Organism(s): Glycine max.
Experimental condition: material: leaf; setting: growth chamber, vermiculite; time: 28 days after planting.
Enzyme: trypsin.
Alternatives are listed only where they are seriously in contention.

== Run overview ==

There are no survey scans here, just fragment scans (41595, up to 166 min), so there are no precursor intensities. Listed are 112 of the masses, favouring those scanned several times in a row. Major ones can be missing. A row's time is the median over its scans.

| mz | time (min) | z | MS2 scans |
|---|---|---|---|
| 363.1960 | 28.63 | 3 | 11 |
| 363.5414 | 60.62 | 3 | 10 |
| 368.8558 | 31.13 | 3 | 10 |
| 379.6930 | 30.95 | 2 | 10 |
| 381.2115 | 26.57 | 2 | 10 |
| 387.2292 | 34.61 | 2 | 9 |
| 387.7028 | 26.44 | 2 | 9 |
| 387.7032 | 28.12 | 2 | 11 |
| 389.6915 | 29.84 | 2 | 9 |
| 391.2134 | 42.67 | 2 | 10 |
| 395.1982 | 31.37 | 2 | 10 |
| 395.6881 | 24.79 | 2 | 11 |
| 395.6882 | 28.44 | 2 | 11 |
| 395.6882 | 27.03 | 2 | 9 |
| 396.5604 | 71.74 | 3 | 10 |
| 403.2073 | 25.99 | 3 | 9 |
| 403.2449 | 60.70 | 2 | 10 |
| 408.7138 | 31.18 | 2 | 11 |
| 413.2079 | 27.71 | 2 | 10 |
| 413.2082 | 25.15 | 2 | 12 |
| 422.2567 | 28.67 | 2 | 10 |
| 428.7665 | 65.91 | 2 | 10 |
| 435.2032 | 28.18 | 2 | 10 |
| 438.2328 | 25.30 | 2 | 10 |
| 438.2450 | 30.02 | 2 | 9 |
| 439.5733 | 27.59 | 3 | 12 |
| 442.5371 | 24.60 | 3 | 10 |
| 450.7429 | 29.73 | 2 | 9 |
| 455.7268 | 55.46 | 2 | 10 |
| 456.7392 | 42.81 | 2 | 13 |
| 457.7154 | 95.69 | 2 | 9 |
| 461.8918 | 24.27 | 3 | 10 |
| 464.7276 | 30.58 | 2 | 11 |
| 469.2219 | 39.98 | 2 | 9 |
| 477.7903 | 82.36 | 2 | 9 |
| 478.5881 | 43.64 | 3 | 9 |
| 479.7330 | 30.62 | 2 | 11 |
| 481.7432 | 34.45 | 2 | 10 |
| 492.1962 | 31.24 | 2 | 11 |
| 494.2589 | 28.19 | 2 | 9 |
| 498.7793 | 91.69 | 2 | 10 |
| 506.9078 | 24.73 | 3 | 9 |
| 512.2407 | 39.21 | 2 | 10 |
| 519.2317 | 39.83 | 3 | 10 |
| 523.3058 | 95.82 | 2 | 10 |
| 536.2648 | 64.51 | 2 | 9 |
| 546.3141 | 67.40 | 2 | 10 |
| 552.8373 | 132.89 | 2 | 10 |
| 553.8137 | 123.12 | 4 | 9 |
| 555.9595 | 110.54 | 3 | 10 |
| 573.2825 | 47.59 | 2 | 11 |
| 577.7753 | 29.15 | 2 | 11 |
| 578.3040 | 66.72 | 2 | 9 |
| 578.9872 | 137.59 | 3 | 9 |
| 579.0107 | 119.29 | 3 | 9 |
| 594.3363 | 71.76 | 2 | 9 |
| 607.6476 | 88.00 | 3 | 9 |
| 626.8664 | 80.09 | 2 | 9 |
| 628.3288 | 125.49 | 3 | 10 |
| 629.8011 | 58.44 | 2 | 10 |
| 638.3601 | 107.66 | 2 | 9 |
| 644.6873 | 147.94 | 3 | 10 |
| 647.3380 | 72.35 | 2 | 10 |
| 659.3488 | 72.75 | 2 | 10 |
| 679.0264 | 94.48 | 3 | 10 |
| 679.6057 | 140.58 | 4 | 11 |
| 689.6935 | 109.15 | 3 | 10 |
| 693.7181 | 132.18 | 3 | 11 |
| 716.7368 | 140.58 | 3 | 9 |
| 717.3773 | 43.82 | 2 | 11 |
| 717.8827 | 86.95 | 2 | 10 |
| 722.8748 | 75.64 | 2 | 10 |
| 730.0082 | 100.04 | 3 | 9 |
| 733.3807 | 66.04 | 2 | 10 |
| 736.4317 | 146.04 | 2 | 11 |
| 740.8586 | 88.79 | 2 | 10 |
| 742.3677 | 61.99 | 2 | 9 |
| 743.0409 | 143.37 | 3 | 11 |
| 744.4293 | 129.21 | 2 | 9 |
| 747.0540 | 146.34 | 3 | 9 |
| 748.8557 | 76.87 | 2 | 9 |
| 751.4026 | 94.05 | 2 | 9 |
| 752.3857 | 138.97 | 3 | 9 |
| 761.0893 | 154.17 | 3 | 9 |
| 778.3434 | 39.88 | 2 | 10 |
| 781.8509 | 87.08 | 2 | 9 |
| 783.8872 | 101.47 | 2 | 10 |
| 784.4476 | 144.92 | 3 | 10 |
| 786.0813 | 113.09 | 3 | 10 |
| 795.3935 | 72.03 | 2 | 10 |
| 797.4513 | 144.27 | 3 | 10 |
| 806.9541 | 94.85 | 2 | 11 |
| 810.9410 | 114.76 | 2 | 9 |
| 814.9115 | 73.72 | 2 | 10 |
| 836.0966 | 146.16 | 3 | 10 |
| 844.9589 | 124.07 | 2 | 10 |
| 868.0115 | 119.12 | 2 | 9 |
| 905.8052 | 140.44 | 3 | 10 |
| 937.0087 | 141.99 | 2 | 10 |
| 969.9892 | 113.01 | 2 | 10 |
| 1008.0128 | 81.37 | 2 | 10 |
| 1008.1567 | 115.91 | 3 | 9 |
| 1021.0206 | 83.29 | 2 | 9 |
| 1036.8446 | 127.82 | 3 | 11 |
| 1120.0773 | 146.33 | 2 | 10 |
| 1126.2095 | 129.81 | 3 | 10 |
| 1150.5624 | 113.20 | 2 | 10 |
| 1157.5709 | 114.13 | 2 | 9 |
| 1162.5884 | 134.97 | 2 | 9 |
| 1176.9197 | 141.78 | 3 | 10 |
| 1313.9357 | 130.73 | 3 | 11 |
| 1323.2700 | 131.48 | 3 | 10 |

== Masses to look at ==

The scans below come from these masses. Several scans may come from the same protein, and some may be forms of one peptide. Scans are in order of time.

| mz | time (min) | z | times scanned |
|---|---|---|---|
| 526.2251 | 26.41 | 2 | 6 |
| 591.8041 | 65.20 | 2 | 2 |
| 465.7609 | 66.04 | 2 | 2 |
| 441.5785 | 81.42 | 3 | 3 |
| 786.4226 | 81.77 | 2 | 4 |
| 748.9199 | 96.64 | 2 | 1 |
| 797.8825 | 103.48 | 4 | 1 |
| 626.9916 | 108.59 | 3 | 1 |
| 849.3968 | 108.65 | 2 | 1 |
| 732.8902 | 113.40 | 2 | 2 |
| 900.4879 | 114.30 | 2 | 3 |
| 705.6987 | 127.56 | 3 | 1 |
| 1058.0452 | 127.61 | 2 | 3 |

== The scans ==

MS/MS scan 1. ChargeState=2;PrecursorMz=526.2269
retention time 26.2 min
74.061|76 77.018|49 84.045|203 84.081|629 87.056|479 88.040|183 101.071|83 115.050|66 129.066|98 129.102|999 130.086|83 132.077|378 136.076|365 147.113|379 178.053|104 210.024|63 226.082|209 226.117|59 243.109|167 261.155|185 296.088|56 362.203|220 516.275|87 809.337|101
Peak annotations:
imm. T	74.061
imm. Q-NH3	84.045
imm. K-NH3	84.081
a(1)+	87.056
imm. D	88.040
imm. Q	101.071
y(1)-H2O+	129.102
y(1)-NH3+	130.086
y(1)+	147.113
b(2)-NH3+	226.082
b(2)+	243.109
y(2)+	261.155
y(3)+	362.203
Hits:
1. NQSDNMTNK, very strong
Source protein: Aspartate aminotransferase (LOC547792, A0A0R0FQN0)

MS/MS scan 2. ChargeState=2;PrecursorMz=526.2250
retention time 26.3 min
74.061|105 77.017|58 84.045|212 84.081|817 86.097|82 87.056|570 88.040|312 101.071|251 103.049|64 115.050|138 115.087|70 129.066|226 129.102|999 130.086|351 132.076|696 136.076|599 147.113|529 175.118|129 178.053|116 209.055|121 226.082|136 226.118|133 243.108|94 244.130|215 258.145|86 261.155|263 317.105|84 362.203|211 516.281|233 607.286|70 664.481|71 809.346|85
Same precursor as scan 1 and at about the same time. Recurring here: that scan's b(2)+, y(1)+, y(2)+ and y(3)+.
Peak annotations:
imm. T	74.061
imm. Q-NH3	84.045
imm. K-NH3	84.081
a(1)+	87.056
imm. D	88.040
imm. Q	101.071
y(1)-H2O+	129.102
y(1)-NH3+	130.086
y(1)+	147.113
b(2)-NH3+	226.082
b(2)+	243.108
y(2)-NH3+	244.130
y(2)+	261.155
y(3)+	362.203
y(5)+	607.286
y(7)+	809.346
Hits:
1. NQSDNMTNK, very strong
Source protein: Aspartate aminotransferase (LOC547792, A0A0R0FQN0)

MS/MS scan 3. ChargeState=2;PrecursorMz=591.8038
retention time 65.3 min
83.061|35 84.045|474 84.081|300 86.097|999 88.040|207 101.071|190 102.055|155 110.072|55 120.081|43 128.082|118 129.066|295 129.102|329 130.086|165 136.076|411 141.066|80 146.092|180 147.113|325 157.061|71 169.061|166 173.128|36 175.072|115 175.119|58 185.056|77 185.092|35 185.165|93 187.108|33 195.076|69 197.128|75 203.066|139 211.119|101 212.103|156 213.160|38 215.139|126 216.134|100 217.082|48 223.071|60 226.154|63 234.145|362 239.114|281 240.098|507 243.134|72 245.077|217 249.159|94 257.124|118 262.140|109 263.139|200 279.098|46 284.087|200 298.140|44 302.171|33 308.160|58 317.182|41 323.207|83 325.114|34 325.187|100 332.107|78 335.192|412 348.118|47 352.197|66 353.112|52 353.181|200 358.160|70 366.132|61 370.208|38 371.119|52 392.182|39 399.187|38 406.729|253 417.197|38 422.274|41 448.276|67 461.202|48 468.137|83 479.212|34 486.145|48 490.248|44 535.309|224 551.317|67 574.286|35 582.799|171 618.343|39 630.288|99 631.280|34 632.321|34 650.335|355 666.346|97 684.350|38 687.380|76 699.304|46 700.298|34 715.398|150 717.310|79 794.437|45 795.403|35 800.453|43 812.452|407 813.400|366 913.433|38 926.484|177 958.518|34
Peak annotations:
imm. Q-NH3	84.045
imm. K-NH3	84.081
imm. L/I	86.097
imm. D	88.040
a(1)+	101.071
y(1)-H2O+	129.102
y(1)-NH3+	130.086
imm. Y	136.076
y(1)+	147.113
int DS-CO	175.072
int DS-H2O	185.056
int IT-H2O	197.128
int DS	203.066
int IT	215.139
y(2)-H2O+	216.134
y(2)+	234.145
b(2)-H2O+	239.114
b(2)-NH3+	240.098
b(2)+	257.124
int YD	279.098
int SIT	302.171
y(3)-H2O+	317.182
y(3)+	335.192
int YDS-H2O	348.118
b(3)-H2O+	352.197
b(3)-NH3+	353.181
int YDS	366.132
b(3)+	370.208
int LYD	392.182
int DSIT	417.197
y(4)+	448.276
int LYDS	479.212
y(5)+	535.309
p-H2O++	582.799
b(5)-H2O+	630.288
y(6)-H2O+	632.321
y(6)+	650.335
y(7)+	813.400
y(8)+	926.484
Hits:
1. QQLYDSITSK, very strong
Source protein: Aspartate aminotransferase (LOC547792, A0A0R0FQN0)

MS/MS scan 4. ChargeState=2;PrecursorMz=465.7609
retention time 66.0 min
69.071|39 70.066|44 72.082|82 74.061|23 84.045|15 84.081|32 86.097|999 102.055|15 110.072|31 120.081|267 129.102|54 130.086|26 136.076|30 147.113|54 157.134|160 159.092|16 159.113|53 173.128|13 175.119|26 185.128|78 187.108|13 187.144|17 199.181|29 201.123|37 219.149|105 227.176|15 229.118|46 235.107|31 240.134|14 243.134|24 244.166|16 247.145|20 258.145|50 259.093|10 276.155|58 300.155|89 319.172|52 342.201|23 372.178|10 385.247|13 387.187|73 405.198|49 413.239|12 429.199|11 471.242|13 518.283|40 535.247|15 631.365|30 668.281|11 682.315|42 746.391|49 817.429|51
Peak annotations:
imm. E-H2O	84.045
imm. K-NH3	84.081
imm. L/I	86.097
imm. E	102.055
y(1)-H2O+	129.102
y(1)-NH3+	130.086
y(1)+	147.113
a(2)+	157.134
b(2)+	185.128
int LI-CO	199.181
int DL-CO	201.123
int LI	227.176
int DL	229.118
int IE	243.134
y(2)-H2O+	258.145
int EE	259.093
y(2)+	276.155
b(3)+	300.155
int DLI	342.201
int IEE	372.178
a(4)+	385.247
y(3)-H2O+	387.187
y(3)+	405.198
b(4)+	413.239
int DLIE	471.242
y(4)+	518.283
y(5)+	631.365
y(6)+	746.391
y(7)+	817.429
Hits:
1. IADLIEEK, very strong
Source protein: Aspartate aminotransferase (LOC547792, A0A0R0FQN0)

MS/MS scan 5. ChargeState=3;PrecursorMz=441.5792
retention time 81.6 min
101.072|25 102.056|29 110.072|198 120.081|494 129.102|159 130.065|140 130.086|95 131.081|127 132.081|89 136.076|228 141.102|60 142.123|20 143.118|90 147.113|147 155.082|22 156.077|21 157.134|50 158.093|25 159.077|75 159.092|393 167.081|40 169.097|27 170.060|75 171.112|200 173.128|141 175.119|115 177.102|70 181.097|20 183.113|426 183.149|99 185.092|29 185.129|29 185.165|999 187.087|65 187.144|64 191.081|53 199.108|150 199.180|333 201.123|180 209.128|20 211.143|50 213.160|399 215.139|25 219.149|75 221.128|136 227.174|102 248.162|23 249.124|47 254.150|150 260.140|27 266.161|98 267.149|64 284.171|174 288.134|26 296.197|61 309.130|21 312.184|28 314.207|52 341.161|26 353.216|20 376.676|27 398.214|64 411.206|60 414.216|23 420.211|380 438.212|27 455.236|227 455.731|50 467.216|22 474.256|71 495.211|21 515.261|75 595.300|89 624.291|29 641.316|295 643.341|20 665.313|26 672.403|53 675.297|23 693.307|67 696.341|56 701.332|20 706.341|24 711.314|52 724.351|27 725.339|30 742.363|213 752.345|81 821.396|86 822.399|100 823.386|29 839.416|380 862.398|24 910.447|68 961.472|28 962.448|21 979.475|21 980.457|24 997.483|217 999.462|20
Peak annotations:
imm. H	110.072
y(1)-H2O+	129.102
y(1)-NH3+	130.086
int SA-CO	131.081
int AP-CO	141.102
y(1)+	147.113
int SA	159.077
imm. W	159.092
int AP	169.097
int PT-CO	171.112
int IS-CO	173.128
int PT-H2O	181.097
int IS-H2O	183.113
a(2)+	185.165
int PT	199.108
int LI-CO	199.180
int IS	201.123
b(2)+	213.160
int LI	227.174
int TW-CO	260.140
y(2)-H2O+	266.161
y(2)+	284.171
int TW	288.134
int LIS-H2O	296.197
int GNH	309.130
int LIS	314.207
y(3)+	398.214
y(7)-H2O++	411.206
y(7)++	420.211
y(4)-NH3+	438.212
y(4)+	455.236
y(8)++	455.731
int WGNH	495.211
y(5)-NH3+	624.291
y(5)+	641.316
int PTWGNH	693.307
y(6)-H2O+	724.351
y(6)-NH3+	725.339
y(6)+	742.363
y(7)+	839.416
y(8)+	910.447
y(9)-H2O+	979.475
y(9)-NH3+	980.457
y(9)+	997.483
Hits:
1. VLISAPTWGNHK, very strong
Source protein: Aspartate aminotransferase (LOC547792, A0A0R0FQN0)

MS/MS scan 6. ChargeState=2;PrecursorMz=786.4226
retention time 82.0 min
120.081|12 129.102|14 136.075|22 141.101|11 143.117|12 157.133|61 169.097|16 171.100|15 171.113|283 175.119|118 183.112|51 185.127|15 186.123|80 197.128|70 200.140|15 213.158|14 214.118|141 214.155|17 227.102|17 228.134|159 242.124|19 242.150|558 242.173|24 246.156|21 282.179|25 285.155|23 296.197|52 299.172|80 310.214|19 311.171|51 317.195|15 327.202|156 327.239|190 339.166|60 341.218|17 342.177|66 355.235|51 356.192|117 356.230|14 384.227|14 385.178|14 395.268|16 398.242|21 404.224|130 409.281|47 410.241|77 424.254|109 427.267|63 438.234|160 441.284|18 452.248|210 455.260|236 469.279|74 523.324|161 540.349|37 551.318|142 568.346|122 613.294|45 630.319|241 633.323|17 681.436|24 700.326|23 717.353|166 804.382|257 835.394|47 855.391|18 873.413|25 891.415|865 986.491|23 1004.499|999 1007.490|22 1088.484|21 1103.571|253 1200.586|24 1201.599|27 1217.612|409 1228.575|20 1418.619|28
Peak annotations:
a(2)+	143.117
int AI-CO	157.133
b(2)+	171.113
y(1)+	175.119
int AI	185.127
int NV-CO	186.123
int IN-CO	200.140
int VI	213.158
int NV	214.118
a(3)+	214.155
int PE	227.102
int IN	228.134
b(3)+	242.150
y(2)+	246.156
int AIN	299.172
y(3)+	317.195
int INV	327.202
a(4)+	327.239
b(4)+	355.235
int GAIN	356.192
int AINV	398.242
y(4)+	404.224
a(5)+	441.284
b(5)-NH3+	452.248
b(5)+	469.279
a(6)+	540.349
b(6)-NH3+	551.318
b(6)+	568.346
y(6)-NH3+	613.294
y(6)+	630.319
b(7)+	681.436
y(7)-NH3+	700.326
y(7)+	717.353
y(8)+	804.382
y(9)-H2O+	873.413
y(9)+	891.415
y(10)-H2O+	986.491
y(10)+	1004.499
y(11)+	1103.571
y(12)-NH3+	1200.586
y(12)-NH3+ isotope	1201.599
y(12)+	1217.612
Hits:
1. IGAINVISSSPESAAR, very strong
Source protein: Aspartate aminotransferase (LOC547792, A0A0R0FQN0)

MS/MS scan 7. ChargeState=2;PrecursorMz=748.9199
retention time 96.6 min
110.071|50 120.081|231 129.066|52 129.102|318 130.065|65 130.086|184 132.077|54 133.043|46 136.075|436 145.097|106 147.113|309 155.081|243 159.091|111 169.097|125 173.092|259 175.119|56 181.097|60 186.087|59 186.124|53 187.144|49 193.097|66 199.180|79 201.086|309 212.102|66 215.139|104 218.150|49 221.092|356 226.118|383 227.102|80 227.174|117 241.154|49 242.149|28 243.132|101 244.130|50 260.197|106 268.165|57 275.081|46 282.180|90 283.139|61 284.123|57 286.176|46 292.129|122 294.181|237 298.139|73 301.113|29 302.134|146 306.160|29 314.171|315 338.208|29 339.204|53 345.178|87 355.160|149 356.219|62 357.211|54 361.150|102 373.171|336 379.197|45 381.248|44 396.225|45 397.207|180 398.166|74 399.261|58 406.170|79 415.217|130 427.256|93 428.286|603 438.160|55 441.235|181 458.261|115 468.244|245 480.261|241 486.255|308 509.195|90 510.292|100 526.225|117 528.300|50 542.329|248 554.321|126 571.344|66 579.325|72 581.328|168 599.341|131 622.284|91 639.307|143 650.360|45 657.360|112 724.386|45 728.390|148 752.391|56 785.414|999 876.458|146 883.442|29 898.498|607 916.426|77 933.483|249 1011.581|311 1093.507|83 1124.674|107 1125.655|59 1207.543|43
Peak annotations:
int GA	129.066
y(1)-H2O+	129.102
y(1)-NH3+	130.086
a(2)+	145.097
y(1)+	147.113
b(2)-H2O+	155.081
int PA	169.097
b(2)+	173.092
int LL-CO	199.180
int AE	201.086
int NP	212.102
int EL-CO	215.139
b(3)-H2O+	226.118
int LL	227.174
int LGA	242.149
int EL	243.132
b(3)+	244.130
y(2)+	260.197
int PAI	282.180
int NPA	283.139
int TAE-H2O	284.123
int ADN	301.113
int TAE	302.134
int AEL	314.171
int ELL-H2O	338.208
a(4)+	345.178
b(4)-H2O+	355.160
int ELL	356.219
b(4)+	373.171
int NPAI	396.225
int ADNP	398.166
int TAEL	415.217
int AELL	427.256
y(4)+	428.286
y(9)-NH3++	441.235
a(5)+	458.261
b(5)-H2O+	468.244
b(5)+	486.255
y(5)+	542.329
y(11)-NH3++	554.321
a(6)+	571.344
b(6)-H2O+	581.328
b(6)+	599.341
y(6)+	657.360
y(7)+	728.390
y(8)+	785.414
y(9)+	898.498
y(10)+	1011.581
y(11)+	1124.674
Hits:
1. ATAELLLGADNPAIK, very strong
Source protein: Aspartate aminotransferase (LOC547792, A0A0R0FQN0)
Probably co-isolated: YGANC[Carbamidomethyl]GPEAVWFK (2+, m/z 749.84): b(2)+ 221.092, b(3)+ 292.129, y(2)+ 294.181, b(4)+ 406.170, y(3)+ 480.261, y(4)+ 579.325, y(7)+ 876.458, y(8)+ 933.483, y(9)+ 1093.507

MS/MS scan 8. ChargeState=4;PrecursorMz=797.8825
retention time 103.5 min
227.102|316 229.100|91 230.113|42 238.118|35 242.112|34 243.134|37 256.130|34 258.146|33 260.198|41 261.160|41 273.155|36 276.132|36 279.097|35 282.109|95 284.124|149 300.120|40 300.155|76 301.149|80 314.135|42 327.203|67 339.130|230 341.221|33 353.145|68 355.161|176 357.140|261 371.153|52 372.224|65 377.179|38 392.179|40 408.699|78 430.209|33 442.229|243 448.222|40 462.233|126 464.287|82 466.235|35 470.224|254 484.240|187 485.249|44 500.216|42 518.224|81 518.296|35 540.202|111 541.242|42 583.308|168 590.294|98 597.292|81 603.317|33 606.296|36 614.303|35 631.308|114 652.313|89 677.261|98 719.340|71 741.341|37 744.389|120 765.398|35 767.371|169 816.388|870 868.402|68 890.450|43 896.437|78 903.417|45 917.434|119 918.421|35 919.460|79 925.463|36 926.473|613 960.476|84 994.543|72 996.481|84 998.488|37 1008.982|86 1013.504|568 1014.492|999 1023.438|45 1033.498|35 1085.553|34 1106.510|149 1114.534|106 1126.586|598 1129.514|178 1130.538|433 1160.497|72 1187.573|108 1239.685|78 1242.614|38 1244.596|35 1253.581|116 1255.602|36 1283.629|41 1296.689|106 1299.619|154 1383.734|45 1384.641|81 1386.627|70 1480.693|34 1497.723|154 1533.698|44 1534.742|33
Peak annotations:
b(3)-H2O+	238.118
b(3)+	256.130
y(2)-H2O+	258.146
int PEG	284.124
int DPT	314.135
int PEQ	355.161
y(6)++	408.699
y(3)+	462.233
int PTGID	484.240
int PEGSF	518.224
int PEQW	541.242
y(4)+	590.294
int PEGSFI	631.308
y(5)+	719.340
y(6)+	816.388
y(7)+	917.434
y(8)-H2O+	996.481
y(8)+	1014.492
y(9)+	1129.514
y(10)+	1242.614
y(11)+	1299.619
y(13)-NH3+	1480.693
y(13)+	1497.723
Hits:
1. SAPEGSFILLHGC[Carbamidomethyl]AHNPTGIDPTPEQWEK, strong
Source protein: Aspartate aminotransferase (LOC547792, A0A0R0FQN0)

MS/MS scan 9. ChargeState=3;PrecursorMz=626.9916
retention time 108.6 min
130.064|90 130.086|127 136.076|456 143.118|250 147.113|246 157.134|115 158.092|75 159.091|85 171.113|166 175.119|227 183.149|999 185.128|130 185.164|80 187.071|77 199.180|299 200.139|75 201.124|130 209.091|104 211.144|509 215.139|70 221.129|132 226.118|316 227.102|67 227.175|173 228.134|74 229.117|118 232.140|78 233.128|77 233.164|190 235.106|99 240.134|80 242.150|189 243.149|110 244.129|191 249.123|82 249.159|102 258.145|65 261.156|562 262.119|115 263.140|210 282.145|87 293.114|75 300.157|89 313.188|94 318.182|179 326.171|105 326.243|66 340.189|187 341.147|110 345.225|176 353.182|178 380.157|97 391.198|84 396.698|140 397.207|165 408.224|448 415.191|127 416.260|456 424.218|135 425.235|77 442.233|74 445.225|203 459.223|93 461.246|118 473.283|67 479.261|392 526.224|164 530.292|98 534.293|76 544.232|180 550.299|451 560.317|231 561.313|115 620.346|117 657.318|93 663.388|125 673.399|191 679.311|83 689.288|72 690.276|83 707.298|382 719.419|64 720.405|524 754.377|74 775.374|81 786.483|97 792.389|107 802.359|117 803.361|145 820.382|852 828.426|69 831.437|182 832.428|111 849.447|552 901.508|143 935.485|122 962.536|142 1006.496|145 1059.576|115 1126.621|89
Peak annotations:
y(1)-NH3+	130.086
imm. Y	136.076
int GL-CO	143.118
y(1)+	147.113
int LA-CO	157.134
int GL	171.113
int LP-CO	183.149
int LA	185.128
int EG	187.071
int LP	211.144
y(4)++	240.134
int GLA	242.150
y(2)-NH3+	244.129
int KE	258.145
y(2)+	261.156
int FN	262.119
int IEG-H2O	282.145
int EY	293.114
int IEG	300.157
int GLAA	313.188
int PIE	340.189
y(3)-NH3+	391.198
int PIEG	397.207
y(3)+	408.224
b(4)+	415.191
b(8)++	459.223
y(4)+	479.261
b(5)-H2O+	526.224
y(10)++	530.292
int KEYL	534.293
b(5)+	544.232
y(5)+	550.299
y(6)+	663.388
b(6)-H2O+	689.288
b(6)-NH3+	690.276
b(6)+	707.298
y(7)+	720.405
a(7)+	792.389
b(7)-NH3+	803.361
b(7)+	820.382
y(8)-H2O+	831.437
y(8)-NH3+	832.428
y(8)+	849.447
y(9)+	962.536
y(10)+	1059.576
Hits:
1. GDNKEYLPIEGLAAFNK, very strong
Source protein: Aspartate aminotransferase (LOC547792, A0A0R0FQN0)

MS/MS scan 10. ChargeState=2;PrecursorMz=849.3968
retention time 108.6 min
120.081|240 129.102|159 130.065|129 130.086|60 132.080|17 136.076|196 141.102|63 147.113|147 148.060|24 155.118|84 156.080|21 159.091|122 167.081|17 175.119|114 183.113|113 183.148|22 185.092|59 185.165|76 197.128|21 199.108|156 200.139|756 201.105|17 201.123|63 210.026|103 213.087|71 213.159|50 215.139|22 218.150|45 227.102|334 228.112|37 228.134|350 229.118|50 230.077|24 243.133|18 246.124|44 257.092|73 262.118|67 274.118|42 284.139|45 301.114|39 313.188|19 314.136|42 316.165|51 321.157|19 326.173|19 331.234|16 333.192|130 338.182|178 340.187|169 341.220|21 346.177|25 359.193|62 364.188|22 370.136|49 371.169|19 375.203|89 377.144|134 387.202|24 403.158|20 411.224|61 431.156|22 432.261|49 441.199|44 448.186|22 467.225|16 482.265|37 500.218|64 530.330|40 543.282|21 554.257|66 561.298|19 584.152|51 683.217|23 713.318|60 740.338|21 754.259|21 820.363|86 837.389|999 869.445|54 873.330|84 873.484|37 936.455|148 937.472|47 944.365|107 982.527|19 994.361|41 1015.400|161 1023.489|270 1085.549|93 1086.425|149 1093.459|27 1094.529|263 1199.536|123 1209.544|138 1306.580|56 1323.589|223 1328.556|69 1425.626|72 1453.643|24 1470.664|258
Peak annotations:
imm. F	120.081
imm. Y	136.076
imm. W	159.091
y(1)+	175.119
int VP	197.128
a(2)+	200.139
b(2)+	228.134
int ND	230.077
int WS-CO	246.124
int FN	262.118
int WS	274.118
int PW	284.139
int NDA	301.114
y(2)-NH3+	321.157
y(2)+	338.182
int PWS	371.169
b(3)+	375.203
int FND	377.144
int WSE	403.158
int FNDA	448.186
y(3)+	467.225
int PWSE	500.218
y(4)+	554.257
y(5)+	740.338
y(6)-NH3+	820.363
y(6)+	837.389
y(7)+	936.455
y(8)+	1023.489
y(9)+	1094.529
y(10)+	1209.544
y(11)-NH3+	1306.580
y(11)+	1323.589
y(12)-NH3+	1453.643
y(12)+	1470.664
Hits:
1. NIFNDASVPWSEYR, very strong
Source protein: Aspartate aminotransferase (LOC547792, A0A0R0FQN0)

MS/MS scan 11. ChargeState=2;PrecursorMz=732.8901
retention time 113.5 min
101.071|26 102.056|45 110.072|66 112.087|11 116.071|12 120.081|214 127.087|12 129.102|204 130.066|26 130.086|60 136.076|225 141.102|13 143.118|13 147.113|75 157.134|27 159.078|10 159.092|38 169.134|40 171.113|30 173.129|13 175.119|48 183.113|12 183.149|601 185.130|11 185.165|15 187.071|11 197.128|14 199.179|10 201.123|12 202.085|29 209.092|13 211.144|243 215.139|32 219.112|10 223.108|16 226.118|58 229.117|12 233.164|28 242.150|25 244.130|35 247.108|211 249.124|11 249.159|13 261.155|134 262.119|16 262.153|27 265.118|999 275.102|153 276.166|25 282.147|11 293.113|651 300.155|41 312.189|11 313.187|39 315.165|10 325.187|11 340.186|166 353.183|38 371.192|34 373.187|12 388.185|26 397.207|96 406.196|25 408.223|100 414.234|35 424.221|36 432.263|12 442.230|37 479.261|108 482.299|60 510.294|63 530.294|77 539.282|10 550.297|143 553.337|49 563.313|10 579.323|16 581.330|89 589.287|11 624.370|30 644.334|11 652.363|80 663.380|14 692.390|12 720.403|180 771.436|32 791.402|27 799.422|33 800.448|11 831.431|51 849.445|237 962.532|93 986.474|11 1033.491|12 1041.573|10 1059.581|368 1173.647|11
Against scan 9, the neutral mass is about 414.19 Da lighter. Recurring here: scan 9's y(4)+, y(5)+, y(6)+, y(7)+, y(8)+, y(9)+, y(10)+ and y(10)++. Moved by the same mass: that scan's b(6)+ to 293.113 (b(2)+ here), b(7)+ to 406.196 (b(3)+ here).
Peak annotations:
a(1)+	102.056
imm. F	120.081
y(1)-H2O+	129.102
y(1)-NH3+	130.086
imm. Y	136.076
int GL-CO	143.118
y(1)+	147.113
int LA-CO	157.134
int EG-CO	159.078
int GL	171.113
int LP-CO	183.149
int LA	185.130
int EG	187.071
int LP	211.144
int AF	219.112
int GLA	242.150
y(2)-NH3+	244.130
y(2)+	261.155
int FN	262.119
a(2)+	265.118
b(2)-H2O+	275.102
int IEG-H2O	282.147
b(2)+	293.113
int IEG	300.155
int GLAA	313.187
int PIE	340.186
int EGLA	371.192
b(3)-H2O+	388.185
int PIEG	397.207
b(3)+	406.196
y(3)+	408.223
y(4)+	479.261
int PIEGL	510.294
y(10)++	530.294
y(5)+	550.297
int PIEGLA	581.330
y(6)+	663.380
y(7)+	720.403
y(8)-H2O+	831.431
y(8)+	849.445
y(9)+	962.532
y(10)-H2O+	1041.573
y(10)+	1059.581
Hits:
1. EYLPIEGLAAFNK, very strong
Source protein: Aspartate aminotransferase (LOC547792, A0A0R0FQN0)

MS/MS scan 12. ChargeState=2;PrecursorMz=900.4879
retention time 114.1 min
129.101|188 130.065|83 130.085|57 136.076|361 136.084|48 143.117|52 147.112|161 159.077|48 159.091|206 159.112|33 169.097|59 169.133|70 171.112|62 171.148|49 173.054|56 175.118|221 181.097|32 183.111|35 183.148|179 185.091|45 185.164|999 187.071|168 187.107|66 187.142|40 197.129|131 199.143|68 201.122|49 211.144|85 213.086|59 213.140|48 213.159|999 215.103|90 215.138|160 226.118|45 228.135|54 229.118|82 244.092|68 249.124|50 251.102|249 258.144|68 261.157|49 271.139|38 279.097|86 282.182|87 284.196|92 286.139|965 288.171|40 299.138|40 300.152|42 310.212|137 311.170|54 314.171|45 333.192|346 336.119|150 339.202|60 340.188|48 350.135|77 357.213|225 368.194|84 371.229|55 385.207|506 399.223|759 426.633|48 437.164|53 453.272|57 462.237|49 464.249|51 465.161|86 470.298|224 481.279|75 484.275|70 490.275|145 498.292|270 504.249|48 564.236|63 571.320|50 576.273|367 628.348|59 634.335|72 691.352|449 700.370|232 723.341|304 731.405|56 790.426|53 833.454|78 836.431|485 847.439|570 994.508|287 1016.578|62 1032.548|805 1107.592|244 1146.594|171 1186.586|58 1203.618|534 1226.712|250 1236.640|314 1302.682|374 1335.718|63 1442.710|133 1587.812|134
Peak annotations:
y(1)-H2O+	129.101
y(1)-NH3+	130.085
int VA-CO	143.117
y(1)+	147.112
int AD-CO	159.077
imm. W	159.091
int PV-CO	169.133
int VA	171.112
int VV-CO	171.148
a(2)+	185.164
int AD	187.071
int DV-CO	187.107
int PV	197.129
int VV	199.143
b(2)+	213.159
int DV	215.103
int NE	244.092
int VGN	271.139
b(3)+	284.196
int VAD	286.139
int PVL	310.212
int NPV	311.170
int DVV	314.171
y(2)+	333.192
int VGNP	368.194
a(4)+	371.229
int VADV	385.207
b(4)+	399.223
y(3)+	462.237
a(5)+	470.298
b(5)+	498.292
int PVLFN	571.320
y(4)+	576.273
int PVLFNE	700.370
y(5)+	723.341
y(6)+	836.431
y(8)+	1032.548
y(9)+	1146.594
y(10)-NH3+	1186.586
y(10)+	1203.618
y(11)+	1302.682
y(14)+	1587.812
Hits:
1. IVADVVGNPVLFNEWK, very strong
Source protein: Aspartate aminotransferase (LOC547792, A0A0R0FQN0)
Probably co-isolated: DYGEVELFGVGGSPFAR (2+, m/z 900.43): y(1)+ 175.118, b(2)+ 279.097, b(3)+ 336.119, b(4)+ 465.161, y(4)+ 490.275, y(7)+ 691.352, y(9)+ 847.439, y(10)+ 994.508, y(11)+ 1107.592, y(12)+ 1236.640

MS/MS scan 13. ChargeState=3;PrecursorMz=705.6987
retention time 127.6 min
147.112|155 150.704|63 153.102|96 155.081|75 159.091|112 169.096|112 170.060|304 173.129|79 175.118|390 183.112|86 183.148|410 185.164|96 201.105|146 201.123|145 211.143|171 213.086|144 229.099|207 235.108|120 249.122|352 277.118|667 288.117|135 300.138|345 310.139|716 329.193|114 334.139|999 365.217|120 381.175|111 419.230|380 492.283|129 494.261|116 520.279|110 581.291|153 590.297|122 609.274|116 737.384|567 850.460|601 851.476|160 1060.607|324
Peak annotations:
y(1)+	147.112
int AP	169.096
y(3)++	183.112
int IP-CO	183.148
int PM-CO	201.105
int IP	211.143
int PD	213.086
int PM	229.099
a(2)+	249.122
b(2)+	277.118
int SEA	288.117
int PMA	300.138
int PPD	310.139
b(3)+	334.139
y(3)+	365.217
int APPD	381.175
y(4)+	494.261
int PPDPI	520.279
y(5)+	581.291
y(7)+	737.384
y(8)+	850.460
y(10)+	1060.607
Hits:
1. FEGIPMAPPDPILGVSEAFK, strong
Source protein: Aspartate aminotransferase (LOC547792, A0A0R0FQN0)

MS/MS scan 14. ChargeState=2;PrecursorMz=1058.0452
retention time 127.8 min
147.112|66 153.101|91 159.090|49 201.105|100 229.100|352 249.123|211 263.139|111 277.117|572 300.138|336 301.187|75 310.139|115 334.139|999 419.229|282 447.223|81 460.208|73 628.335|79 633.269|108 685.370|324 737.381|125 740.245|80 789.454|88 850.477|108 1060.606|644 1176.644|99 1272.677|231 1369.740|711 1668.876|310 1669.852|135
The same neutral mass as scan 13, in a different charge state and at about the same time. Shared peaks include scan 13's b(2)+, b(3)+, y(1)+, y(7)+ and y(10)+.
Peak annotations:
y(1)+	147.112
int PM-CO	201.105
int PM	229.100
a(2)+	249.123
b(2)+	277.117
int PMA	300.138
int PPD	310.139
b(3)+	334.139
a(4)+	419.229
b(4)+	447.223
y(12)-NH3++	628.335
y(13)++	685.370
y(7)+	737.381
y(10)+	1060.606
y(12)+	1272.677
y(13)+	1369.740
y(16)+	1668.876
Hits:
1. FEGIPMAPPDPILGVSEAFK, strong
Source protein: Aspartate aminotransferase (LOC547792, A0A0R0FQN0)

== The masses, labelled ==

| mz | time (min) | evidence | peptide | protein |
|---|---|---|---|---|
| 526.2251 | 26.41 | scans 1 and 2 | NQSDNMTNK | Aspartate aminotransferase (A0A0R0FQN0) |
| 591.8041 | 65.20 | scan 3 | QQLYDSITSK | Aspartate aminotransferase (A0A0R0FQN0) |
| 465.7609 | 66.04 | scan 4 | IADLIEEK | Aspartate aminotransferase (A0A0R0FQN0) |
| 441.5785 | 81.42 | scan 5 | VLISAPTWGNHK | Aspartate aminotransferase (A0A0R0FQN0) |
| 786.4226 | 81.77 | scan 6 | IGAINVISSSPESAAR | Aspartate aminotransferase (A0A0R0FQN0) |
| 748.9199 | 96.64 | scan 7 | ATAELLLGADNPAIK | Aspartate aminotransferase (A0A0R0FQN0) |
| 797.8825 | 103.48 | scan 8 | SAPEGSFILLHGC[Carbamidomethyl]AHNPTGIDPTPEQWEK | Aspartate aminotransferase (A0A0R0FQN0) |
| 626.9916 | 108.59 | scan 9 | GDNKEYLPIEGLAAFNK | Aspartate aminotransferase (A0A0R0FQN0) |
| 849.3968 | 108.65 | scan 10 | NIFNDASVPWSEYR | Aspartate aminotransferase (A0A0R0FQN0) |
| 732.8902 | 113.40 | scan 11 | EYLPIEGLAAFNK | Aspartate aminotransferase (A0A0R0FQN0) |
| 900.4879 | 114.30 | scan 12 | IVADVVGNPVLFNEWK | Aspartate aminotransferase (A0A0R0FQN0) |
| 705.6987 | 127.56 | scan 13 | FEGIPMAPPDPILGVSEAFK | Aspartate aminotransferase (A0A0R0FQN0) |
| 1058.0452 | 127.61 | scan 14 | FEGIPMAPPDPILGVSEAFK | Aspartate aminotransferase (A0A0R0FQN0) |

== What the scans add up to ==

- Scans 1, 2, 3, 4, 5, 6, 7, 8, 9, 10, 11, 12, 13 and 14: 12 peptides of Aspartate aminotransferase (LOC547792, A0A0R0FQN0). These scans cover residues 63-82, 121-152, 184-209, 229-265, 317-332, 355-370, 385-394 and 419-427 of its 463 residues.